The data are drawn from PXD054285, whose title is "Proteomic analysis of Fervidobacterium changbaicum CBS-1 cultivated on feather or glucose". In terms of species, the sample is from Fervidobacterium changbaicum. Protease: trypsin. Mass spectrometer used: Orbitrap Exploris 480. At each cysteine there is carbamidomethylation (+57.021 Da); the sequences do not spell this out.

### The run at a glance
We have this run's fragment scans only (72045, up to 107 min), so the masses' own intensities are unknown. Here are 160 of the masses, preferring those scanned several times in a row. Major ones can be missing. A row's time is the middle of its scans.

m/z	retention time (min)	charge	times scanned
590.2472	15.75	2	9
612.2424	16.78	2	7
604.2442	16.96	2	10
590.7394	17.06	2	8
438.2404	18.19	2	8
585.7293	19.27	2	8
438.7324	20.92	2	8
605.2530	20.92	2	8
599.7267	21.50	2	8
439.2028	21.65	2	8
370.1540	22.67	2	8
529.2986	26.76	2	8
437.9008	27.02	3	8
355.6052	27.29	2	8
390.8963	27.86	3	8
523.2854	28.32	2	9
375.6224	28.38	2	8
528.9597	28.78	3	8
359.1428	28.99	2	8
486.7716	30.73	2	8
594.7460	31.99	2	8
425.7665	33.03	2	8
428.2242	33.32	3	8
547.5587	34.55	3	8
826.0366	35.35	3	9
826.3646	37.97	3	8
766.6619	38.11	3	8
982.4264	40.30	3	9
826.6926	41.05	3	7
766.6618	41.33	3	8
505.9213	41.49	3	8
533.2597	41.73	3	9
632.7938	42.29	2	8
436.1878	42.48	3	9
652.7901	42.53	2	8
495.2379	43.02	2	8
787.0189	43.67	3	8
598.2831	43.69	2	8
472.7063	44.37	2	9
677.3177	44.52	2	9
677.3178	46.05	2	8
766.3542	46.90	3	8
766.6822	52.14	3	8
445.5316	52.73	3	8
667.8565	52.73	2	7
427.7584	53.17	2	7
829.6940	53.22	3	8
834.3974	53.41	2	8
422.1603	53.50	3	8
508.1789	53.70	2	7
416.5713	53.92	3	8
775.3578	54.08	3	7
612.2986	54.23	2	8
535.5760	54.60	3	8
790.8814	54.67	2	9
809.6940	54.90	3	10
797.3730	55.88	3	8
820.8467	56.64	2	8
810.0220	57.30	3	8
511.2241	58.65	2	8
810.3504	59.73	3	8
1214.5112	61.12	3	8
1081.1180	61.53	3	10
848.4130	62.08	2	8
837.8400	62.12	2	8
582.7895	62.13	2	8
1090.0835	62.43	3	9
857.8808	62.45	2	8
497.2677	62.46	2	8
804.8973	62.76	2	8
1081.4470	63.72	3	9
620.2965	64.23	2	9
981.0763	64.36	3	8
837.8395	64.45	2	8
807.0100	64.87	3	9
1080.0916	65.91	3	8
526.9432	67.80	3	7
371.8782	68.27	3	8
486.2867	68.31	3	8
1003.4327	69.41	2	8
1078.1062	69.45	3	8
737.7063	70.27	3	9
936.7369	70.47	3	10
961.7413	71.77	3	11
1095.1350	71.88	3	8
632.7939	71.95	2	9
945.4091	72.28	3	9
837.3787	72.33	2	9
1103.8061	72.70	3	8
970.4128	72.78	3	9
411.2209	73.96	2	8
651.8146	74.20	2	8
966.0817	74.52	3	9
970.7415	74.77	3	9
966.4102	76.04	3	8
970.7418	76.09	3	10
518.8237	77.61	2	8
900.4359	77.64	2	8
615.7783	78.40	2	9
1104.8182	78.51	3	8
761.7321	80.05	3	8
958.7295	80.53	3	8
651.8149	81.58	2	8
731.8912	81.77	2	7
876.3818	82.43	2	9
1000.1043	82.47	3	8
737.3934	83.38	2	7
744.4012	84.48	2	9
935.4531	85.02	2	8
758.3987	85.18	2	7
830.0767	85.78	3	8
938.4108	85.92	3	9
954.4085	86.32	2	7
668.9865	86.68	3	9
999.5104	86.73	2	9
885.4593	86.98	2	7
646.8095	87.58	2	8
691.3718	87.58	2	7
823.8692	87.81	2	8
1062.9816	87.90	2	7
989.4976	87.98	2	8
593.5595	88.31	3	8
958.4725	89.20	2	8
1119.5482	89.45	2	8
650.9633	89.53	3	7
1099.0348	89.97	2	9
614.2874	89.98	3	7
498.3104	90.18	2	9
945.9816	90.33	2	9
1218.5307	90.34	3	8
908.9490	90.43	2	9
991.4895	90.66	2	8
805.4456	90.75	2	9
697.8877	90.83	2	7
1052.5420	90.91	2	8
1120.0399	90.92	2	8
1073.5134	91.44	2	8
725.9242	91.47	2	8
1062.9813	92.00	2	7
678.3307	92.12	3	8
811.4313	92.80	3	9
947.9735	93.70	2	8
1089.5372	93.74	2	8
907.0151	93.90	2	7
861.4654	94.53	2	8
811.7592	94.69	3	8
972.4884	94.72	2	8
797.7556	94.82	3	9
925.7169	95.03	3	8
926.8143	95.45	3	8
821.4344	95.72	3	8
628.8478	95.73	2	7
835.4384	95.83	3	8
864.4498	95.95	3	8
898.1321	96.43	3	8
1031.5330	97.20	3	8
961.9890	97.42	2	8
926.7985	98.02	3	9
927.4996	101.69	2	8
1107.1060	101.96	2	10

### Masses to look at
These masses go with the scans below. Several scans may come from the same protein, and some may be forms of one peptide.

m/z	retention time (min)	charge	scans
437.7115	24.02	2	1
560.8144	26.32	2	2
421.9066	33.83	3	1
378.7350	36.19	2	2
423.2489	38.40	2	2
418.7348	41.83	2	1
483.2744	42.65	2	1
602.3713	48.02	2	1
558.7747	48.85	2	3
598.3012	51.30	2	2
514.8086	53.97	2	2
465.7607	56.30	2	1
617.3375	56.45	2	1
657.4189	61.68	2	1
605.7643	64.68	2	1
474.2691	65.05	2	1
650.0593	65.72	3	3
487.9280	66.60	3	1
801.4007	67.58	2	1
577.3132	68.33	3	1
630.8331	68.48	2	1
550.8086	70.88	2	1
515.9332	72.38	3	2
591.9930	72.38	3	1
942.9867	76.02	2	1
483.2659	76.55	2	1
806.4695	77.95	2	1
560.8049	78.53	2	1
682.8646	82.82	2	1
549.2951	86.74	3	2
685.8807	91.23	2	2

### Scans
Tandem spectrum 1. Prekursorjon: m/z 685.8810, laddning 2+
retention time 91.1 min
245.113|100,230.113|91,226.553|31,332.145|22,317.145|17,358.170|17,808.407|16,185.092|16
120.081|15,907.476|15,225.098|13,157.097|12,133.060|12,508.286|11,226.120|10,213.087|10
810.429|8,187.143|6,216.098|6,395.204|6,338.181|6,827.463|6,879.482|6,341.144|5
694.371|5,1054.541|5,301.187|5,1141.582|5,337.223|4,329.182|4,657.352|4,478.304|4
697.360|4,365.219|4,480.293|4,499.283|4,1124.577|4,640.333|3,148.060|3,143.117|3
Peak labels: 148.060 = y1 +E, 245.113 = y2 +P, 332.145 = y3 +S, 216.098 = b3 +SAG, 329.182 = b4 +I, 657.352 = b7 +TNI, 827.463 = b9 +GI, 640.333 = b7-NH3, 810.429 = b9-NH3, 301.187 = a4
Hits:
1. SAGITNIGIIVSPE [99%]
Source protein: Glucose-1-phosphate thymidylyltransferase (CBS1_06870, A0ABX5QT57)

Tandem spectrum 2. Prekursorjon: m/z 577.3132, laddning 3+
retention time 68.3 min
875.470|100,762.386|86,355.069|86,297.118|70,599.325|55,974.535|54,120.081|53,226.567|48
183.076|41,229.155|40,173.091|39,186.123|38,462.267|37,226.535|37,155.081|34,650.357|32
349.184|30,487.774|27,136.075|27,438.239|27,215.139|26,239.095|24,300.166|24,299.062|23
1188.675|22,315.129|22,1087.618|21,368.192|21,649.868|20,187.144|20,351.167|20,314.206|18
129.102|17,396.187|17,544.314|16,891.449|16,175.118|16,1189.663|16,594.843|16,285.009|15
Peak labels: 175.118 = y1 +R, 349.184 = y3 +SS, 462.267 = y4 +I, 599.325 = y5 +H, 300.166 = y5++, 762.386 = y6 +Y, 875.470 = y7 +L, 438.239 = y7++, 974.535 = y8 +V, 487.774 = y8++, 1087.618 = y9 +L, 544.314 = y9++, 1188.675 = y10 +T, 594.843 = y10++, 315.129 = b3 +EAN, 649.868 = y11-H2O++, 650.357 = y11-NH3++, 183.076 = b2-H2O, 297.118 = b3-H2O, 396.187 = b4-H2O, 173.091 = a2, 187.144 = int(TL-CO), 215.139 = int(TL), 314.206 = int(TLV), 136.075 = imm(Y)
Hits:
1. EANVQTLVLYHISSR [99%]
Source protein: MBL fold metallo-hydrolase (CBS1_04695, A0ABX5QRL3)

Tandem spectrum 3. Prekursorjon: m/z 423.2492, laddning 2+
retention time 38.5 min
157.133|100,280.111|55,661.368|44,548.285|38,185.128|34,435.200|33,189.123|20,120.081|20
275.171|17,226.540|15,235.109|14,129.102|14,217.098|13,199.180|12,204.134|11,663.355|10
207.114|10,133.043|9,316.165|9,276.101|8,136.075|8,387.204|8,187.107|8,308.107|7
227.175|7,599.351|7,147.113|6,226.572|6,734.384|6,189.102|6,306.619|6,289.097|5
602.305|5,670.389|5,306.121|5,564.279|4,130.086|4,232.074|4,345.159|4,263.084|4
Peak labels: 147.113 = y1 +K, 204.134 = y2 +G, 275.171 = y3 +A, 435.200 = y4 +C, 548.285 = y5 +L, 661.368 = y6 +I, 185.128 = b2 +AI, 129.102 = y1-H2O, 130.086 = y1-NH3, 187.107 = y2-NH3, 157.133 = a2, 199.180 = int(II-CO), 227.175 = int(II), 232.074 = int(CA), 289.097 = int(CAG), 345.159 = int(LCA), 387.204 = int(ILC), 133.043 = imm(C(cam))
Hits:
1. AIILCAGK [99%]
Source protein: Glucose-1-phosphate thymidylyltransferase (CBS1_06870, A0ABX5QT57)

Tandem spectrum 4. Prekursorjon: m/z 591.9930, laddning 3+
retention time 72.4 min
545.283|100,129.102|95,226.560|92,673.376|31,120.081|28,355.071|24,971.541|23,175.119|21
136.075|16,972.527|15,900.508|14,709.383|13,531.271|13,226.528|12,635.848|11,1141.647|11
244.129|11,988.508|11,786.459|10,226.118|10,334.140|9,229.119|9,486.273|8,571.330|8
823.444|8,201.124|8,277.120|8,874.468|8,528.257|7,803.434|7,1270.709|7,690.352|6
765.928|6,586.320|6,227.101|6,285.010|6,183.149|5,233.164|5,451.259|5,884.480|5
Peak labels: 175.119 = y1 +R, 545.283 = y4 +PSW, 673.376 = y5 +K, 786.459 = y6 +I, 900.508 = y7 +N, 971.541 = y8 +A, 486.273 = y8++, 1141.647 = y10 +GI, 571.330 = y10++, 1270.709 = y11 +E, 635.848 = y11++, 709.383 = y12++ +F, 765.928 = y13++ +I, 823.444 = y14++ +D, 244.129 = b2 +KD, 690.352 = b6, 803.434 = b7 +I, 874.468 = b8 +A, 988.508 = b9 +N, 528.257 = y4-NH3, 226.118 = b2-H2O, 227.101 = b2-NH3, 586.320 = parent-NH3+++, 201.124 = int(DI-CO), 229.119 = int(DI), 277.120 = int(FE), 334.140 = int(FEG), 120.081 = imm(F)
Hits:
1. KDIFEGIANIKPSWR [99%]
Source protein: Glucose-1-phosphate thymidylyltransferase (CBS1_06870, A0ABX5QT57)

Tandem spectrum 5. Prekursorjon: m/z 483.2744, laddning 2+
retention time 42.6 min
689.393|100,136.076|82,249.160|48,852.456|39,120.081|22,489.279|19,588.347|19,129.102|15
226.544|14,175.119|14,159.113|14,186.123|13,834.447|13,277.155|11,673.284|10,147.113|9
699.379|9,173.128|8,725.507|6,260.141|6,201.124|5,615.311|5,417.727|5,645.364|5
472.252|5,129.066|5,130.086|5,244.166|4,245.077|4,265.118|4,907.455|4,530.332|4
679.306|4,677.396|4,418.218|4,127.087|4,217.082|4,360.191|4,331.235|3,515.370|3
Peak labels: 175.119 = y1 +R, 489.279 = y4 +NSL, 588.347 = y5 +V, 689.393 = y6 +T, 852.456 = y7 +Y, 277.155 = b2 +IY, 472.252 = y4-NH3, 834.447 = y7-H2O, 417.727 = y7-H2O++, 418.218 = y7-NH3++, 360.191 = b3-H2O, 249.160 = a2, 173.128 = int(TV-CO), 201.124 = int(TV), 265.118 = int(YT), 136.076 = imm(Y)
Hits:
1. IYTVNSLR [99%]

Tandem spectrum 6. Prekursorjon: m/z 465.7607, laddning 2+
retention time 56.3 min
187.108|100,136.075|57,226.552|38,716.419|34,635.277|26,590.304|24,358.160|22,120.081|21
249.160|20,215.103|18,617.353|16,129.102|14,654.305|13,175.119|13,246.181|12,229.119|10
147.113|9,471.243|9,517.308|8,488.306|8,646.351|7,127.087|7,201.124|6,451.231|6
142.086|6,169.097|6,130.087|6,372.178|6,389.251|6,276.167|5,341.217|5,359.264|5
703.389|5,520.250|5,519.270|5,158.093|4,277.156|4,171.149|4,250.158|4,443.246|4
Peak labels: 147.113 = y1 +K, 246.181 = y2 +V, 359.264 = y3 +I, 488.306 = y4 +E, 617.353 = y5 +E, 716.419 = y6 +V, 215.103 = b2 +DV, 129.102 = y1-H2O, 130.087 = y1-NH3, 187.108 = a2, 358.160 = int(VEE), 372.178 = int(EEI), 471.243 = int(VEEI)
Hits:
1. DVVEEIVK [99%]
Source protein: Asparaginase (CBS1_07045, A0ABX5QSN1)

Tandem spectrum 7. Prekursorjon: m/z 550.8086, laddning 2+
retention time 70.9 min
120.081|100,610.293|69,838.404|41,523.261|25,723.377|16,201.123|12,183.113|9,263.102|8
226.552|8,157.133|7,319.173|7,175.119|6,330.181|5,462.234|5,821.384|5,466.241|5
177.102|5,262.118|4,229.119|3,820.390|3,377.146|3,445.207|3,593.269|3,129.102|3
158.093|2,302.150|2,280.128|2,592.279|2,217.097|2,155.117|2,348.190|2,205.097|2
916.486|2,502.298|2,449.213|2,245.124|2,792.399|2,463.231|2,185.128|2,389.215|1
Peak labels: 389.215 = y3 +QNK, 502.298 = y4 +I, 916.486 = y7 +DWL, 185.128 = b2 +AI, 129.102 = y1-H2O, 157.133 = a2
Hits:
1. AIDWLIQNK [40%]
Source protein: Glucose-1-phosphate thymidylyltransferase (CBS1_06870, A0ABX5QT57), if the peptide is right

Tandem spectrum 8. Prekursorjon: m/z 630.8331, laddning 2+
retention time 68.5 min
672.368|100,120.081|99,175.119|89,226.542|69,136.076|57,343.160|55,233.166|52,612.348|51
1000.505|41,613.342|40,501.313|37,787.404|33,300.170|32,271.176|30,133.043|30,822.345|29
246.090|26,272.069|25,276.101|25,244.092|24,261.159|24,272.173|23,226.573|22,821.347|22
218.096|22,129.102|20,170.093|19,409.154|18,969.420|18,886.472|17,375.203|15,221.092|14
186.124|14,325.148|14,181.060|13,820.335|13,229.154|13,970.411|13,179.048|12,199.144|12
Peak labels: 175.119 = y1 +R, 672.368 = y6, 1000.505 = y9 +NVD, 261.159 = b2 +FL, 375.203 = b3 +N, 271.176 = y2-NH3, 233.166 = a2, 120.081 = imm(F)
Hits:
1. FLNVDPESAIR [99%]
Source protein: Nucleoside triphosphate pyrophosphohydrolase (CBS1_03915, A0ABX5QR87)

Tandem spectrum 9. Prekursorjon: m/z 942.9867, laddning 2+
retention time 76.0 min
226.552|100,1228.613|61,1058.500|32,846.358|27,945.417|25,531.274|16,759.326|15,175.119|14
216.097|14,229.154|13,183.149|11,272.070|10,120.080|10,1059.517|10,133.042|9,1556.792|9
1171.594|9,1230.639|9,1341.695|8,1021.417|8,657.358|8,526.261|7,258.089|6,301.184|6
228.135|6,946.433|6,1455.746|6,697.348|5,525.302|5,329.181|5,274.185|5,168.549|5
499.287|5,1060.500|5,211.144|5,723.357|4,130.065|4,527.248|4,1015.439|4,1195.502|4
Against scan 1, the neutral mass is about 514.21 Da heavier. Recurring here: scan 1's b3, b4 and b7. Shifted by that mass: that scan's y2 to 759.326 (y6 here), y3 to 846.358 (y7 here).
Peak labels: 759.326 = y6, 846.358 = y7 +S, 945.417 = y8 +V, 1058.500 = y9 +I, 1171.594 = y10 +I, 1228.613 = y11 +G, 1341.695 = y12 +I, 1455.746 = y13 +N, 1556.792 = y14 +T, 216.097 = b3 +SAG, 329.181 = b4 +I, 657.358 = b7 +TNI, 526.261 = b6-H2O, 527.248 = b6-NH3, 697.348 = b8-NH3, 301.184 = a4, 228.135 = int(NI)
Hits:
1. SAGITNIGIIVSPENRED [99%]
Source protein: Glucose-1-phosphate thymidylyltransferase (CBS1_06870, A0ABX5QT57)

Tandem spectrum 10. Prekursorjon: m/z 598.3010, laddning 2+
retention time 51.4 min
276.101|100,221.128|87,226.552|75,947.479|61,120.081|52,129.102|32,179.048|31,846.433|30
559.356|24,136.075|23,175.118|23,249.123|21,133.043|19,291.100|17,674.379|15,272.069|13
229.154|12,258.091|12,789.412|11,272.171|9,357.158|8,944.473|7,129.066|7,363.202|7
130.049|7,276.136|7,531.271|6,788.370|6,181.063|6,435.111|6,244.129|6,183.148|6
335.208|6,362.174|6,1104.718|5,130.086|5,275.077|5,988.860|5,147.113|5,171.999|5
Peak labels: 175.118 = y1 +R, 559.356 = y5, 674.379 = y6 +D, 789.412 = y7 +D, 846.433 = y8 +G, 947.479 = y9 +T, 249.123 = b2 +TF, 221.128 = a2, 120.081 = imm(F)
Hits:
1. TFTGDDGTILR [99%]
Source protein: Asparaginase (CBS1_07045, A0ABX5QSN1)

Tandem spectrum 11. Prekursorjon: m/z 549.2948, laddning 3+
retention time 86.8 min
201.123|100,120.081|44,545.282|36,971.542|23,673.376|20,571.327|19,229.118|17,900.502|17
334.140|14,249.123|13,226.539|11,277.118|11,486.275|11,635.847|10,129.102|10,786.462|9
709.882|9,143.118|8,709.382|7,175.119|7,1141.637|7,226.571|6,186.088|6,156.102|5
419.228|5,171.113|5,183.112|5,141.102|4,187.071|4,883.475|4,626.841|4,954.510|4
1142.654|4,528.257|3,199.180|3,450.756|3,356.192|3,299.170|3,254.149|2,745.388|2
Against scan 4, this peptide measures about 128.09 Da lighter. Recurring here: that scan's y6, y7, y8, y8++, y10, y10++, y11++ and y12++.
Peak labels: 175.119 = y1 +R, 545.282 = y4 +PSW, 673.376 = y5 +K, 786.462 = y6 +I, 900.502 = y7 +N, 450.756 = y7++, 971.542 = y8 +A, 486.275 = y8++, 1141.637 = y10 +GI, 571.327 = y10++, 635.847 = y11++ +E, 709.382 = y12++ +F, 229.118 = b2 +DI, 528.257 = y4-NH3, 883.475 = y7-NH3, 954.510 = y8-NH3, 626.841 = y11-H2O++, 201.123 = a2, 143.118 = int(GI-CO), 171.113 = int(GI), 186.088 = int(AN), 187.071 = int(EG), 249.123 = int(FE-CO), 277.118 = int(FE), 299.170 = int(IAN), 334.140 = int(FEG), 356.192 = int(GIAN), 120.081 = imm(F), 709.882 = y12++ isotope
Hits:
1. DIFEGIANIKPSWR [99%]
Source protein: Glucose-1-phosphate thymidylyltransferase (CBS1_06870, A0ABX5QT57)

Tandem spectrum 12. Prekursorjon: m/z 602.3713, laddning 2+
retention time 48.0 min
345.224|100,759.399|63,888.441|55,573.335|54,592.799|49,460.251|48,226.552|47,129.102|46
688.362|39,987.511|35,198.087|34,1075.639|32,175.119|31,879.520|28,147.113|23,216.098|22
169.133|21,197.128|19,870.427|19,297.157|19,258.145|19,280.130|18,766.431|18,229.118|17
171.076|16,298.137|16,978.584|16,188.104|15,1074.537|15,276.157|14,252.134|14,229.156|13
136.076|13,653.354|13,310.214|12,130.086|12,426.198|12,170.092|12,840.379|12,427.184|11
Peak labels: 147.113 = y1 +K, 276.157 = y2 +E, 653.354 = y5 +YTI, 766.431 = y6 +L, 879.520 = y7 +I, 978.584 = y8 +V, 1075.639 = y9 +P, 129.102 = y1-H2O, 130.086 = y1-NH3, 258.145 = y2-H2O, 136.076 = imm(Y)
Hits:
1. KPVILYTIEK [99%]
Source protein: Glucose-1-phosphate thymidylyltransferase (CBS1_06870, A0ABX5QT57)

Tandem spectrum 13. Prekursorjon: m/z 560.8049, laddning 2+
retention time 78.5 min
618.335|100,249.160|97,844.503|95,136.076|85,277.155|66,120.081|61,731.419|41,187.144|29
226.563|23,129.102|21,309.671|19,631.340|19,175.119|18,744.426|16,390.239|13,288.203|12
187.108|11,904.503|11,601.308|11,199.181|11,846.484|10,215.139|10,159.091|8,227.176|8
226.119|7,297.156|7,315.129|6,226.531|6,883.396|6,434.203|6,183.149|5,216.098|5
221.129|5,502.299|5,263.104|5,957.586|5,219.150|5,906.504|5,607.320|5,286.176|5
Peak labels: 175.119 = y1 +R, 288.203 = y2 +I, 502.299 = y4 +DV, 631.340 = y5 +E, 744.426 = y6 +I, 120.081 = imm(F)
Hits:
1. GAFTIEDVIR [99%]
Source protein: Nucleoside triphosphate pyrophosphohydrolase (CBS1_03915, A0ABX5QR87)
Looks chimeric with: YIILPQAFR (2+, m/z 560.83): 277.155 = b2, 390.239 = b3, 618.335 = y5, 731.419 = y6, 844.503 = y7, 957.586 = y8

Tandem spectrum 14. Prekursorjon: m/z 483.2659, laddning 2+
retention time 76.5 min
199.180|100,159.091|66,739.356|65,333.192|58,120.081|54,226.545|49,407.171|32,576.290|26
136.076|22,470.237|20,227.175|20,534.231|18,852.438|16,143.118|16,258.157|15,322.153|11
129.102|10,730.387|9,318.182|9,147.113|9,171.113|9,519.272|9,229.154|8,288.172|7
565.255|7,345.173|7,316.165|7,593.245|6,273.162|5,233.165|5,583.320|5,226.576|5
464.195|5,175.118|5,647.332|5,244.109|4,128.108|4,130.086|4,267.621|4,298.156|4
Peak labels: 147.113 = y1 +K, 333.192 = y2 +W, 519.272 = y3 +W, 576.290 = y4 +G, 739.356 = y5 +Y, 852.438 = y6 +I, 227.175 = b2 +II, 129.102 = y1-H2O, 130.086 = y1-NH3, 316.165 = y2-NH3, 199.180 = a2, 244.109 = int(GW), 407.171 = int(YGW), 136.076 = imm(Y), 159.091 = imm(W)
Hits:
1. IIYGWWK [99%]
Source protein: Glucose-1-phosphate thymidylyltransferase (CBS1_06870, A0ABX5QT57)

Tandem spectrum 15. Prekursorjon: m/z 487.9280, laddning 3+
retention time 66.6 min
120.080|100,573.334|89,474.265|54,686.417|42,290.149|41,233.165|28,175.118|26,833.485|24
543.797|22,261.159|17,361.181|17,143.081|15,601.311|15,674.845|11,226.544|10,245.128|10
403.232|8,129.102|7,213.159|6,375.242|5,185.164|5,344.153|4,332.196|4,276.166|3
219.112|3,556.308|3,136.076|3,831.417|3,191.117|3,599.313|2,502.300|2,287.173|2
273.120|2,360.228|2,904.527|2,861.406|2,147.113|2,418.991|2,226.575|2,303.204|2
Peak labels: 175.118 = y1 +R, 831.417 = y7, 543.797 = y9++ +VR, 601.311 = y10++ +D, 674.845 = y11++ +F, 261.159 = b2 +LF, 233.165 = a2, 120.080 = imm(F)
Hits:
1. LFDVRVEDIAER [80%]
Source protein: NADH-quinone oxidoreductase subunit C (CBS1_07685, A0ABX5QTA7), if the peptide is right
Looks chimeric with: AAFLVIADR (2+, m/z 488.28): 143.081 = b2, 290.149 = b3, 361.181 = y3, 403.232 = b4, 474.265 = y4, 502.300 = b5, 573.334 = y5, 686.417 = b7, 833.485 = y7, 904.527 = y8

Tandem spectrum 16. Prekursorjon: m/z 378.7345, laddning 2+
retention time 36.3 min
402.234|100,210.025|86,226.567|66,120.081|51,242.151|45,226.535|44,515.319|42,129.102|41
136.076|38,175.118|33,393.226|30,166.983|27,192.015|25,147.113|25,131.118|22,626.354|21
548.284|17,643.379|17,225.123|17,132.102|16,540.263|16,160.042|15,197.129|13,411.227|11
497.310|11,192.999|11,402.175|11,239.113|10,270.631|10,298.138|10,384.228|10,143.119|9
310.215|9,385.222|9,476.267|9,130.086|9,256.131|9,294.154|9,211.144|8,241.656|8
Peak labels: 147.113 = y1 +K, 402.234 = y4 +PGT, 515.319 = y5 +I, 643.379 = y6 +Q, 242.151 = b2 +IQ, 129.102 = y1-H2O, 130.086 = y1-NH3, 384.228 = y4-H2O, 497.310 = y5-H2O, 626.354 = y6-NH3, 225.123 = b2-NH3, 256.131 = int(PGT)
Hits:
1. IQIPGTK [99%]
Source protein: MBL fold metallo-hydrolase (CBS1_04695, A0ABX5QRL3)

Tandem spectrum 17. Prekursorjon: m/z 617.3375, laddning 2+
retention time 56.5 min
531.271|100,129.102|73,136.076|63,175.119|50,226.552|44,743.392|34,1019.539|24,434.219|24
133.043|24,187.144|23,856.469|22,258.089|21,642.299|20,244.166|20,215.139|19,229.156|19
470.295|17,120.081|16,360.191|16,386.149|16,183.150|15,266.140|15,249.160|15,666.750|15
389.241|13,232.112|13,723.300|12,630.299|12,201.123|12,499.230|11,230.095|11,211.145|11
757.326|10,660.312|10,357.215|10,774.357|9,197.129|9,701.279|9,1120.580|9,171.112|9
Peak labels: 244.166 = y2 +PK, 630.299 = y5 +QEE, 743.392 = y6 +L, 856.469 = y7 +I, 1019.539 = y8 +Y, 1120.580 = y9 +T, 215.139 = b2 +LT, 129.102 = y1-H2O, 197.129 = b2-H2O, 360.191 = b3-H2O, 187.144 = a2, 136.076 = imm(Y)
Hits:
1. LTYILQEEPK [95%]
Source protein: Glucose-1-phosphate thymidylyltransferase (CBS1_06870, A0ABX5QT57)

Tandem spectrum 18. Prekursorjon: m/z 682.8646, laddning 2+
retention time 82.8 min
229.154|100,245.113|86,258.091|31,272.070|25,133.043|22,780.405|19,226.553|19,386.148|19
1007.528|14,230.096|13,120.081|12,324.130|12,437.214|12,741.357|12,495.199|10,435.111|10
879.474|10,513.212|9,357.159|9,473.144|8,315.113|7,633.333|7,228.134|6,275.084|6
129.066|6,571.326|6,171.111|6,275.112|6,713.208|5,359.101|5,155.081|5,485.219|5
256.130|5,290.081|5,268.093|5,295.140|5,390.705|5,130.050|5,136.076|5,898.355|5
Peak labels: nothing assigned
Hits: unknown

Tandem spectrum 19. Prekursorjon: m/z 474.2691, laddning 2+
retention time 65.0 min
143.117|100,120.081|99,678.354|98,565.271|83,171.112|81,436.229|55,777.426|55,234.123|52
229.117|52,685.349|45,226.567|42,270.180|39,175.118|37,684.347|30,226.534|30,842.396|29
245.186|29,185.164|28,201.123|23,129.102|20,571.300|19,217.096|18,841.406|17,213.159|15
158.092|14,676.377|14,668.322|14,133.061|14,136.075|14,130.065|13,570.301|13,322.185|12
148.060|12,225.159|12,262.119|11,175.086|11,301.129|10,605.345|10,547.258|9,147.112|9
Peak labels: 175.118 = y1 +R, 436.229 = y4 +GFG, 565.271 = y5 +E, 678.354 = y6 +L, 777.426 = y7 +V, 171.112 = b2 +GI, 270.180 = b3 +V, 158.092 = y1-NH3, 547.258 = y5-H2O, 143.117 = a2, 185.164 = int(IV-CO), 213.159 = int(IV), 262.119 = int(GFG), 120.081 = imm(F)
Hits:
1. GIVLEGFGR [99%]
Source protein: Asparaginase (CBS1_07045, A0ABX5QSN1)

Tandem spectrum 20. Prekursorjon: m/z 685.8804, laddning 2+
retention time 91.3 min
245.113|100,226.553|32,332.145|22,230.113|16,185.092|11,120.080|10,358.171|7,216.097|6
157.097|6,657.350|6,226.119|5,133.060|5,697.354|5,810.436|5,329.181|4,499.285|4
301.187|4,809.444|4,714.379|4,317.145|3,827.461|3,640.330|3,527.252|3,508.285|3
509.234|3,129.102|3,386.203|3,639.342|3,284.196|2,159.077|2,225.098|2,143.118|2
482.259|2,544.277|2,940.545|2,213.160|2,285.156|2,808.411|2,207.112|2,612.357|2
The same precursor as scan 1 and at about the same time. Shared peaks include scan 1's b3, b4, b7, b9, y2 and y3.
Peak labels: 245.113 = y2 +PE, 332.145 = y3 +S, 159.077 = b2 +SA, 216.097 = b3 +G, 329.181 = b4 +I, 544.277 = b6 +TN, 657.350 = b7 +I, 714.379 = b8 +G, 827.461 = b9 +I, 940.545 = b10 +I, 527.252 = b6-NH3, 639.342 = b7-H2O, 640.330 = b7-NH3, 697.354 = b8-NH3, 809.444 = b9-H2O, 810.436 = b9-NH3, 301.187 = a4, 157.097 = int(SP-CO), 185.092 = int(SP), 213.160 = int(IV), 284.196 = int(IGI), 285.156 = int(NIG), 386.203 = int(GITN)
Hits:
1. SAGITNIGIIVSPE [99%]
Source protein: Glucose-1-phosphate thymidylyltransferase (CBS1_06870, A0ABX5QT57)

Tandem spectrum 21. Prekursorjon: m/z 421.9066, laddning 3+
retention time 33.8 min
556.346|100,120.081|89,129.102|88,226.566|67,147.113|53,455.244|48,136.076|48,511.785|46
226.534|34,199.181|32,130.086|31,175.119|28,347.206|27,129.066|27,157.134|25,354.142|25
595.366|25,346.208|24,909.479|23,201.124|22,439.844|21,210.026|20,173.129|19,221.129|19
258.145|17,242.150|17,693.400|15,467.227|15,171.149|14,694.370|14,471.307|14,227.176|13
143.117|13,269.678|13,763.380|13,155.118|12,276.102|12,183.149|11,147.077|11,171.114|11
Peak labels: 147.113 = y1 +K, 346.208 = y3 +AQ, 556.346 = y5 +PL, 693.400 = y6 +H, 347.206 = y6++, 909.479 = y8 +SE, 455.244 = y8++, 511.785 = y9++ +L, 129.066 = b2 +GA, 242.150 = b3 +I, 129.102 = y1-H2O, 130.086 = y1-NH3, 258.145 = y2-NH3, 354.142 = int(SEH), 467.227 = int(LSEH)
Hits:
1. GAILSEHPLAQK [99%]
Source protein: Asparaginase (CBS1_07045, A0ABX5QSN1)

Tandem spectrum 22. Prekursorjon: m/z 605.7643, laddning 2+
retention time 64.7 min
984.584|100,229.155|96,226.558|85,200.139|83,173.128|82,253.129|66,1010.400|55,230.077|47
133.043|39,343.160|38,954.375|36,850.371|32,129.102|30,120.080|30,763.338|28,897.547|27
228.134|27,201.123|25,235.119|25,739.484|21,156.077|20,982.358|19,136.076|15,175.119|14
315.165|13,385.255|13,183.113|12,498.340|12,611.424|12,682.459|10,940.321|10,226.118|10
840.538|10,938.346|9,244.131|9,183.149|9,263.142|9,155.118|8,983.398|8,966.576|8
Peak labels: nothing assigned
Hits: no peptide assigned

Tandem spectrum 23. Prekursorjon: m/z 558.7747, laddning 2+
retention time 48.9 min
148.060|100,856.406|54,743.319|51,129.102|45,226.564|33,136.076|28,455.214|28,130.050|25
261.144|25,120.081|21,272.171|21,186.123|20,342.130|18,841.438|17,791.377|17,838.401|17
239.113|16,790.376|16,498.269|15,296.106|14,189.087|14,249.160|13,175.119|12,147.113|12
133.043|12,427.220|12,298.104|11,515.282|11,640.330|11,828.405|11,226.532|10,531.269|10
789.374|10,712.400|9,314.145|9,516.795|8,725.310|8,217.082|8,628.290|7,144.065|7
Peak labels: 148.060 = y1 +E, 261.144 = y2 +I, 217.082 = b2 +DT, 628.290 = b6, 743.319 = b7 +D, 856.406 = b8 +L, 130.050 = y1-H2O, 725.310 = b7-H2O, 838.401 = b8-H2O, 189.087 = a2, 828.405 = a8, 342.130 = int(PED), 455.214 = int(PEDL)
Hits:
1. DTGKPEDLIE [99%]
Source protein: Glucose-1-phosphate thymidylyltransferase (CBS1_06870, A0ABX5QT57)

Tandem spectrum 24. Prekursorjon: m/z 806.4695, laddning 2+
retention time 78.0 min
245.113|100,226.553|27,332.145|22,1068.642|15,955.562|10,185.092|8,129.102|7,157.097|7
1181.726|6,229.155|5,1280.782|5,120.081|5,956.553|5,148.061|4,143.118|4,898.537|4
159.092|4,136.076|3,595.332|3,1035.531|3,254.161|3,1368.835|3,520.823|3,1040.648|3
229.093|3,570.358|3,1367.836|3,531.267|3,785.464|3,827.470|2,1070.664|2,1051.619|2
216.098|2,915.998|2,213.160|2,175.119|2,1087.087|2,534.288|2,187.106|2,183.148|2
Against scan 1, this peptide measures about 241.18 Da heavier. Shared peaks include scan 1's y1, y2 and y3. Moved by the same mass: scan 1's b4 to 570.358 (b6 here), b7 to 898.537 (b9 here), b9 to 1068.642 (b11 here).
Peak labels: 148.061 = y1 +E, 245.113 = y2 +P, 332.145 = y3 +S, 570.358 = b6, 898.537 = b9 +TNI, 955.562 = b10 +G, 1068.642 = b11 +I, 1181.726 = b12 +I, 1280.782 = b13 +V, 1367.836 = b14 +S, 1051.619 = b11-NH3, 1040.648 = a11, 157.097 = int(SP-CO), 185.092 = int(SP), 187.106 = int(VS), 213.160 = int(IV), 216.098 = int(TN), 1368.835 = b14 isotope
Hits:
1. IKSAGITNIGIIVSPE [99%]
Source protein: Glucose-1-phosphate thymidylyltransferase (CBS1_06870, A0ABX5QT57)

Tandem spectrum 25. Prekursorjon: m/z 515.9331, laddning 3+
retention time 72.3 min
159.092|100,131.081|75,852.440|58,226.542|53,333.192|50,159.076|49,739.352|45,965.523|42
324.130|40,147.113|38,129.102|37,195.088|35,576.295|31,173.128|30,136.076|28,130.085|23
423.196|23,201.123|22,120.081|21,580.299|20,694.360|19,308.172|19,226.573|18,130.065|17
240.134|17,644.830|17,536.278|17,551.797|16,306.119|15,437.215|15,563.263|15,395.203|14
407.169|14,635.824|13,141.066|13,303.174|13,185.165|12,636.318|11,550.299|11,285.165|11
Relative to scan 14, this peptide measures about 580.26 Da heavier. Shared peaks include that scan's y1, y2, y4, y5 and y6.
Peak labels: 147.113 = y1 +K, 333.192 = y2 +W, 576.295 = y4 +GW, 739.352 = y5 +Y, 852.440 = y6 +I, 965.523 = y7 +I, 551.797 = y8++ +H, 580.299 = y9++ +G, 644.830 = y10++ +E, 159.076 = b2 +GT, 694.360 = b7, 129.102 = y1-H2O, 130.085 = y1-NH3, 635.824 = y10-H2O++, 636.318 = y10-NH3++, 141.066 = b2-H2O, 240.134 = b3-H2O, 563.263 = b6-H2O, 131.081 = a2, 173.128 = int(TV-CO), 195.088 = int(GH), 201.123 = int(TV), 306.119 = int(EGH-H2O), 308.172 = int(GHI), 324.130 = int(EGH), 407.169 = int(YGW), 423.196 = int(VEGH), 437.215 = int(EGHI), 136.076 = imm(Y), 159.092 = imm(W)
Hits:
1. GTVEGHIIYGWWK [99%]
Source protein: Glucose-1-phosphate thymidylyltransferase (CBS1_06870, A0ABX5QT57)

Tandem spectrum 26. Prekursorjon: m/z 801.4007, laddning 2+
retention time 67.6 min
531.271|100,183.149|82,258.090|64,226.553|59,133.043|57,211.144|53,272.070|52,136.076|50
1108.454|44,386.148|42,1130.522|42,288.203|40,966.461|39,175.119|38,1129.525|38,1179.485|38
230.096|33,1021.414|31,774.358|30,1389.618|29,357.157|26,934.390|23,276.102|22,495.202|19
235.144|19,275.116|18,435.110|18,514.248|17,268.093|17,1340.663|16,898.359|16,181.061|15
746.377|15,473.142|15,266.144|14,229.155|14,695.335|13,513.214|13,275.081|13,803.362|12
Peak labels: 175.119 = y1 +R, 288.203 = y2 +L, 746.377 = y8, 966.461 = y10 +GY, 1129.525 = y11 +Y, 235.144 = a2, 136.076 = imm(Y), 1130.522 = y11 isotope
Hits:
1. VYPIYGYTGGGADLR [90%]
Source protein: Asparaginase (CBS1_07045, A0ABX5QSN1)

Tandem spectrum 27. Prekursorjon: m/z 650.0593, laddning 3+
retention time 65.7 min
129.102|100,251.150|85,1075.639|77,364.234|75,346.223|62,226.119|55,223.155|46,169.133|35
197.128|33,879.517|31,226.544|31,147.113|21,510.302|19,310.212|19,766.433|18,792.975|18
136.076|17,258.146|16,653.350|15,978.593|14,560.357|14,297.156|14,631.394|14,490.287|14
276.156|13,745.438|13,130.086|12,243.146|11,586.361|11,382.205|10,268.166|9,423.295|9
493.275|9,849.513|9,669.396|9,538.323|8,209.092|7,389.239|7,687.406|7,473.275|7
Against scan 12, the neutral mass is about 744.43 Da heavier. The peaks in common include that scan's y1, y2, y5, y6, y7, y8 and y9.
Peak labels: 147.113 = y1 +K, 276.156 = y2 +E, 389.239 = y3 +I, 490.287 = y4 +T, 653.350 = y5 +Y, 766.433 = y6 +L, 879.517 = y7 +I, 978.593 = y8 +V, 1075.639 = y9 +P, 538.323 = y9++, 792.975 = y14++, 849.513 = y15++ +I, 251.150 = b2 +HL, 364.234 = b3 +I, 560.357 = b5 +PV, 631.394 = b6 +A, 745.438 = b7 +N, 129.102 = y1-H2O, 130.086 = y1-NH3, 258.146 = y2-H2O, 346.223 = b3-H2O, 223.155 = a2, 169.133 = int(PV-CO), 197.128 = int(PV), 243.146 = int(NK), 268.166 = int(PVA), 310.212 = int(IPV), 423.295 = int(LIPV), 510.302 = int(PVANK), 586.361 = int(PVILY), 687.406 = int(PVILYT), 136.076 = imm(Y)
Hits:
1. HLIPVANKPVILYTIEK [99%]
Source protein: Glucose-1-phosphate thymidylyltransferase (CBS1_06870, A0ABX5QT57)

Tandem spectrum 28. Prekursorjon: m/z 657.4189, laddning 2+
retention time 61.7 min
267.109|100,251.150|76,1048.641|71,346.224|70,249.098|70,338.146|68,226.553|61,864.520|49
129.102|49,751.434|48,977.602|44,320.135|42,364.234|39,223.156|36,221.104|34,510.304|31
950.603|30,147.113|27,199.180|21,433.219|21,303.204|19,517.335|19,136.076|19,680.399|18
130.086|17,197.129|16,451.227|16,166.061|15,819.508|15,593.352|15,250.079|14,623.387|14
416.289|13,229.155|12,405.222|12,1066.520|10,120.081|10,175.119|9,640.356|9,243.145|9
Peak labels: 950.603 = y9, 251.150 = b2 +HL, 364.234 = b3 +I, 346.224 = b3-H2O, 223.156 = a2
Hits:
1. HLIPVANKPVIL [25%]
Source protein: Glucose-1-phosphate thymidylyltransferase (CBS1_06870, A0ABX5QT57), if the peptide is right

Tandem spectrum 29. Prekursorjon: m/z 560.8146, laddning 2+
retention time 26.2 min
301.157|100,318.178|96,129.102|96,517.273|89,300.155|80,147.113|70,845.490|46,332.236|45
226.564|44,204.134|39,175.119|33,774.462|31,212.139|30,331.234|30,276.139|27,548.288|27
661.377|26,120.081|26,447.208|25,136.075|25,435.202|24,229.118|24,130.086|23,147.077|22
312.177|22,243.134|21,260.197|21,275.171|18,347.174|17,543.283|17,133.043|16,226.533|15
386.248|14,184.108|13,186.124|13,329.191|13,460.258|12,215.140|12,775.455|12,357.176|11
Against scan 3, this peptide measures about 275.13 Da heavier. Recurring here: that scan's y1, y2, y3, y4, y5 and y6. Shifted by that mass: scan 3's b2 to 460.258 (b4 here).
Peak labels: 147.113 = y1 +K, 204.134 = y2 +G, 275.171 = y3 +A, 435.202 = y4 +C, 548.288 = y5 +L, 661.377 = y6 +I, 774.462 = y7 +I, 845.490 = y8 +A, 276.139 = b2 +M[Oxidation]K, 347.174 = b3 +A, 460.258 = b4 +I, 129.102 = y1-H2O, 130.086 = y1-NH3, 186.124 = y2-H2O, 212.139 = b2-CH4SO, 133.043 = imm(C(cam))
Hits:
1. M[Oxidation]KAIILCAGK [99%]
Source protein: Glucose-1-phosphate thymidylyltransferase (CBS1_06870, A0ABX5QT57)

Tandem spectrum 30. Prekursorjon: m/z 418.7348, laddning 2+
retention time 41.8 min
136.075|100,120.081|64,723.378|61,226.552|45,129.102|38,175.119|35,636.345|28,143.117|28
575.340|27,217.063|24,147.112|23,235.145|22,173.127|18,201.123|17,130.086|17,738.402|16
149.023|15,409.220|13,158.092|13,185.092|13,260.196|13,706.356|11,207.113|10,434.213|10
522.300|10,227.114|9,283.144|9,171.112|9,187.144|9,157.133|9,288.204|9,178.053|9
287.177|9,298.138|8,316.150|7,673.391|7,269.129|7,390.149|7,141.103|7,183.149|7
Peak labels: 175.119 = y1 +R, 409.220 = y3 +SF, 522.300 = y4 +L, 636.345 = y5 +N, 723.378 = y6 +S, 201.123 = b2 +IS, 158.092 = y1-NH3, 706.356 = y6-NH3, 298.138 = b3-NH3, 173.127 = a2, 120.081 = imm(F)
Hits:
1. ISNLSFR [99%]
Source protein: Glucose-1-phosphate thymidylyltransferase (CBS1_06870, A0ABX5QT57)

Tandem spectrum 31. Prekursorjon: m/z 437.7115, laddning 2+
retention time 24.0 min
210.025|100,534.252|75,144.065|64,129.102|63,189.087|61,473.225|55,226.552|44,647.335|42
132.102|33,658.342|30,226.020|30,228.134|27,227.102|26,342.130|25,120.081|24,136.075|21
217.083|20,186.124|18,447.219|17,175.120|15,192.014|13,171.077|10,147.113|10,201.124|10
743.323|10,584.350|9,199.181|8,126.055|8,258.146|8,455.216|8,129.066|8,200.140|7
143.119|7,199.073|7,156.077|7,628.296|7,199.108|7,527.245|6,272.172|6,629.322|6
Relative to scan 23, this peptide measures about 242.13 Da lighter. Recurring here: that scan's b2, b6 and b7.
Peak labels: 132.102 = y1 +L, 473.225 = y4 +PED, 658.342 = y6 +GK, 217.083 = b2 +DT, 628.296 = b6, 743.323 = b7 +D, 455.216 = y4-H2O, 199.073 = b2-H2O, 189.087 = a2, 342.130 = int(PED)
Hits:
1. DTGKPEDL [95%]
Source protein: Glucose-1-phosphate thymidylyltransferase (CBS1_06870, A0ABX5QT57)

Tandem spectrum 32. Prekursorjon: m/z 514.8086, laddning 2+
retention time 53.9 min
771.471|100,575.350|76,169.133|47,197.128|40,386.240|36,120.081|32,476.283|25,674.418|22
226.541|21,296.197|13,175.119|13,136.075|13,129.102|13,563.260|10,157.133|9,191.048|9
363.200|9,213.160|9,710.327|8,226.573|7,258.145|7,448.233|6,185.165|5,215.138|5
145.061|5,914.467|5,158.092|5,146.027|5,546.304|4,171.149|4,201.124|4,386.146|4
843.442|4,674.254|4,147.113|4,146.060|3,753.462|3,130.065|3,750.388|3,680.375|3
Peak labels: 175.119 = y1 +R, 363.200 = y3 +TS, 476.283 = y4 +I, 575.350 = y5 +V, 674.418 = y6 +V, 771.471 = y7 +P, 386.240 = y7++, 145.061 = b2 +SG, 258.145 = b3 +I, 158.092 = y1-NH3, 753.462 = y7-H2O, 169.133 = int(PV-CO), 185.165 = int(VI-CO), 197.128 = int(PV), 213.160 = int(VI), 215.138 = int(IT), 296.197 = int(PVV)
Hits:
1. SGIPVVITSR [99%]
Source protein: Asparaginase (CBS1_07045, A0ABX5QSN1)

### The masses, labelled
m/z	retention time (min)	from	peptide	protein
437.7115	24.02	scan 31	DTGKPEDL	Glucose-1-phosphate thymidylyltransferase (A0ABX5QT57)
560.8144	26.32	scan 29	M[Oxidation]KAIILCAGK	Glucose-1-phosphate thymidylyltransferase (A0ABX5QT57)
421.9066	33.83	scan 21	GAILSEHPLAQK	Asparaginase (A0ABX5QSN1)
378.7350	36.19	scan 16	IQIPGTK	MBL fold metallo-hydrolase (A0ABX5QRL3)
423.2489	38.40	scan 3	AIILCAGK	Glucose-1-phosphate thymidylyltransferase (A0ABX5QT57)
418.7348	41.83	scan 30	ISNLSFR	Glucose-1-phosphate thymidylyltransferase (A0ABX5QT57)
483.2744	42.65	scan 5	IYTVNSLR	-
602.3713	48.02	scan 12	KPVILYTIEK	Glucose-1-phosphate thymidylyltransferase (A0ABX5QT57)
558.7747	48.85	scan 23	DTGKPEDLIE	Glucose-1-phosphate thymidylyltransferase (A0ABX5QT57)
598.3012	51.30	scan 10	TFTGDDGTILR	Asparaginase (A0ABX5QSN1)
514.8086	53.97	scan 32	SGIPVVITSR	Asparaginase (A0ABX5QSN1)
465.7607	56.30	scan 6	DVVEEIVK	Asparaginase (A0ABX5QSN1)
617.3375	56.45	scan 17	LTYILQEEPK	Glucose-1-phosphate thymidylyltransferase (A0ABX5QT57)
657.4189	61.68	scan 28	HLIPVANKPVIL (only a guess)	Glucose-1-phosphate thymidylyltransferase (A0ABX5QT57), if the peptide is right
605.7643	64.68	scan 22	unassigned	-
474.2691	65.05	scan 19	GIVLEGFGR	Asparaginase (A0ABX5QSN1)
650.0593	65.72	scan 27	HLIPVANKPVILYTIEK	Glucose-1-phosphate thymidylyltransferase (A0ABX5QT57)
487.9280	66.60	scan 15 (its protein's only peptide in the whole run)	LFDVRVEDIAER (uncertain)	NADH-quinone oxidoreductase subunit C (A0ABX5QTA7), if the peptide is right (rests on one peptide)
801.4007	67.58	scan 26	VYPIYGYTGGGADLR	Asparaginase (A0ABX5QSN1)
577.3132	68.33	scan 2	EANVQTLVLYHISSR	MBL fold metallo-hydrolase (A0ABX5QRL3)
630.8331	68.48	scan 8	FLNVDPESAIR	Nucleoside triphosphate pyrophosphohydrolase (A0ABX5QR87)
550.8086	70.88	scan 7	AIDWLIQNK (only a guess)	Glucose-1-phosphate thymidylyltransferase (A0ABX5QT57), if the peptide is right
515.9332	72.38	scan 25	GTVEGHIIYGWWK	Glucose-1-phosphate thymidylyltransferase (A0ABX5QT57)
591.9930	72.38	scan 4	KDIFEGIANIKPSWR	Glucose-1-phosphate thymidylyltransferase (A0ABX5QT57)
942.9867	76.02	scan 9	SAGITNIGIIVSPENRED	Glucose-1-phosphate thymidylyltransferase (A0ABX5QT57)
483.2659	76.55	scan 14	IIYGWWK	Glucose-1-phosphate thymidylyltransferase (A0ABX5QT57)
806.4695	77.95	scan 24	IKSAGITNIGIIVSPE	Glucose-1-phosphate thymidylyltransferase (A0ABX5QT57)
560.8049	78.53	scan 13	GAFTIEDVIR	Nucleoside triphosphate pyrophosphohydrolase (A0ABX5QR87)
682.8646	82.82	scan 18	unassigned	-
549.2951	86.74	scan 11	DIFEGIANIKPSWR	Glucose-1-phosphate thymidylyltransferase (A0ABX5QT57)
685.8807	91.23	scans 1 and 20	SAGITNIGIIVSPE	Glucose-1-phosphate thymidylyltransferase (A0ABX5QT57)

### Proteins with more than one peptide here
- Scans 1, 3, 4, 9, 11, 12, 14, 17, 20, 23, 24, 25, 27, 29, 30 and 31: 15 peptides of Glucose-1-phosphate thymidylyltransferase (CBS1_06870, A0ABX5QT57). These scans cover residues 1-10, 24-60, 75-84, 177-191, 208-230 and 317-323 of its 359 residues. Scans 7 and 28 may belong here too.
- Scans 2 and 16: 2 peptides of MBL fold metallo-hydrolase (CBS1_04695, A0ABX5QRL3). These scans cover residues 234-248 and 260-266 of its 278 residues.
- Scans 6, 10, 19, 21, 26 and 32: 6 peptides of Asparaginase (CBS1_07045, A0ABX5QSN1). These scans cover residues 223-233, 242-250, 259-276, 282-296 and 299-310 of its 345 residues.
- Scans 8 and 13: 2 peptides of Nucleoside triphosphate pyrophosphohydrolase (CBS1_03915, A0ABX5QR87). These scans cover residues 78-87 and 198-208 of its 264 residues.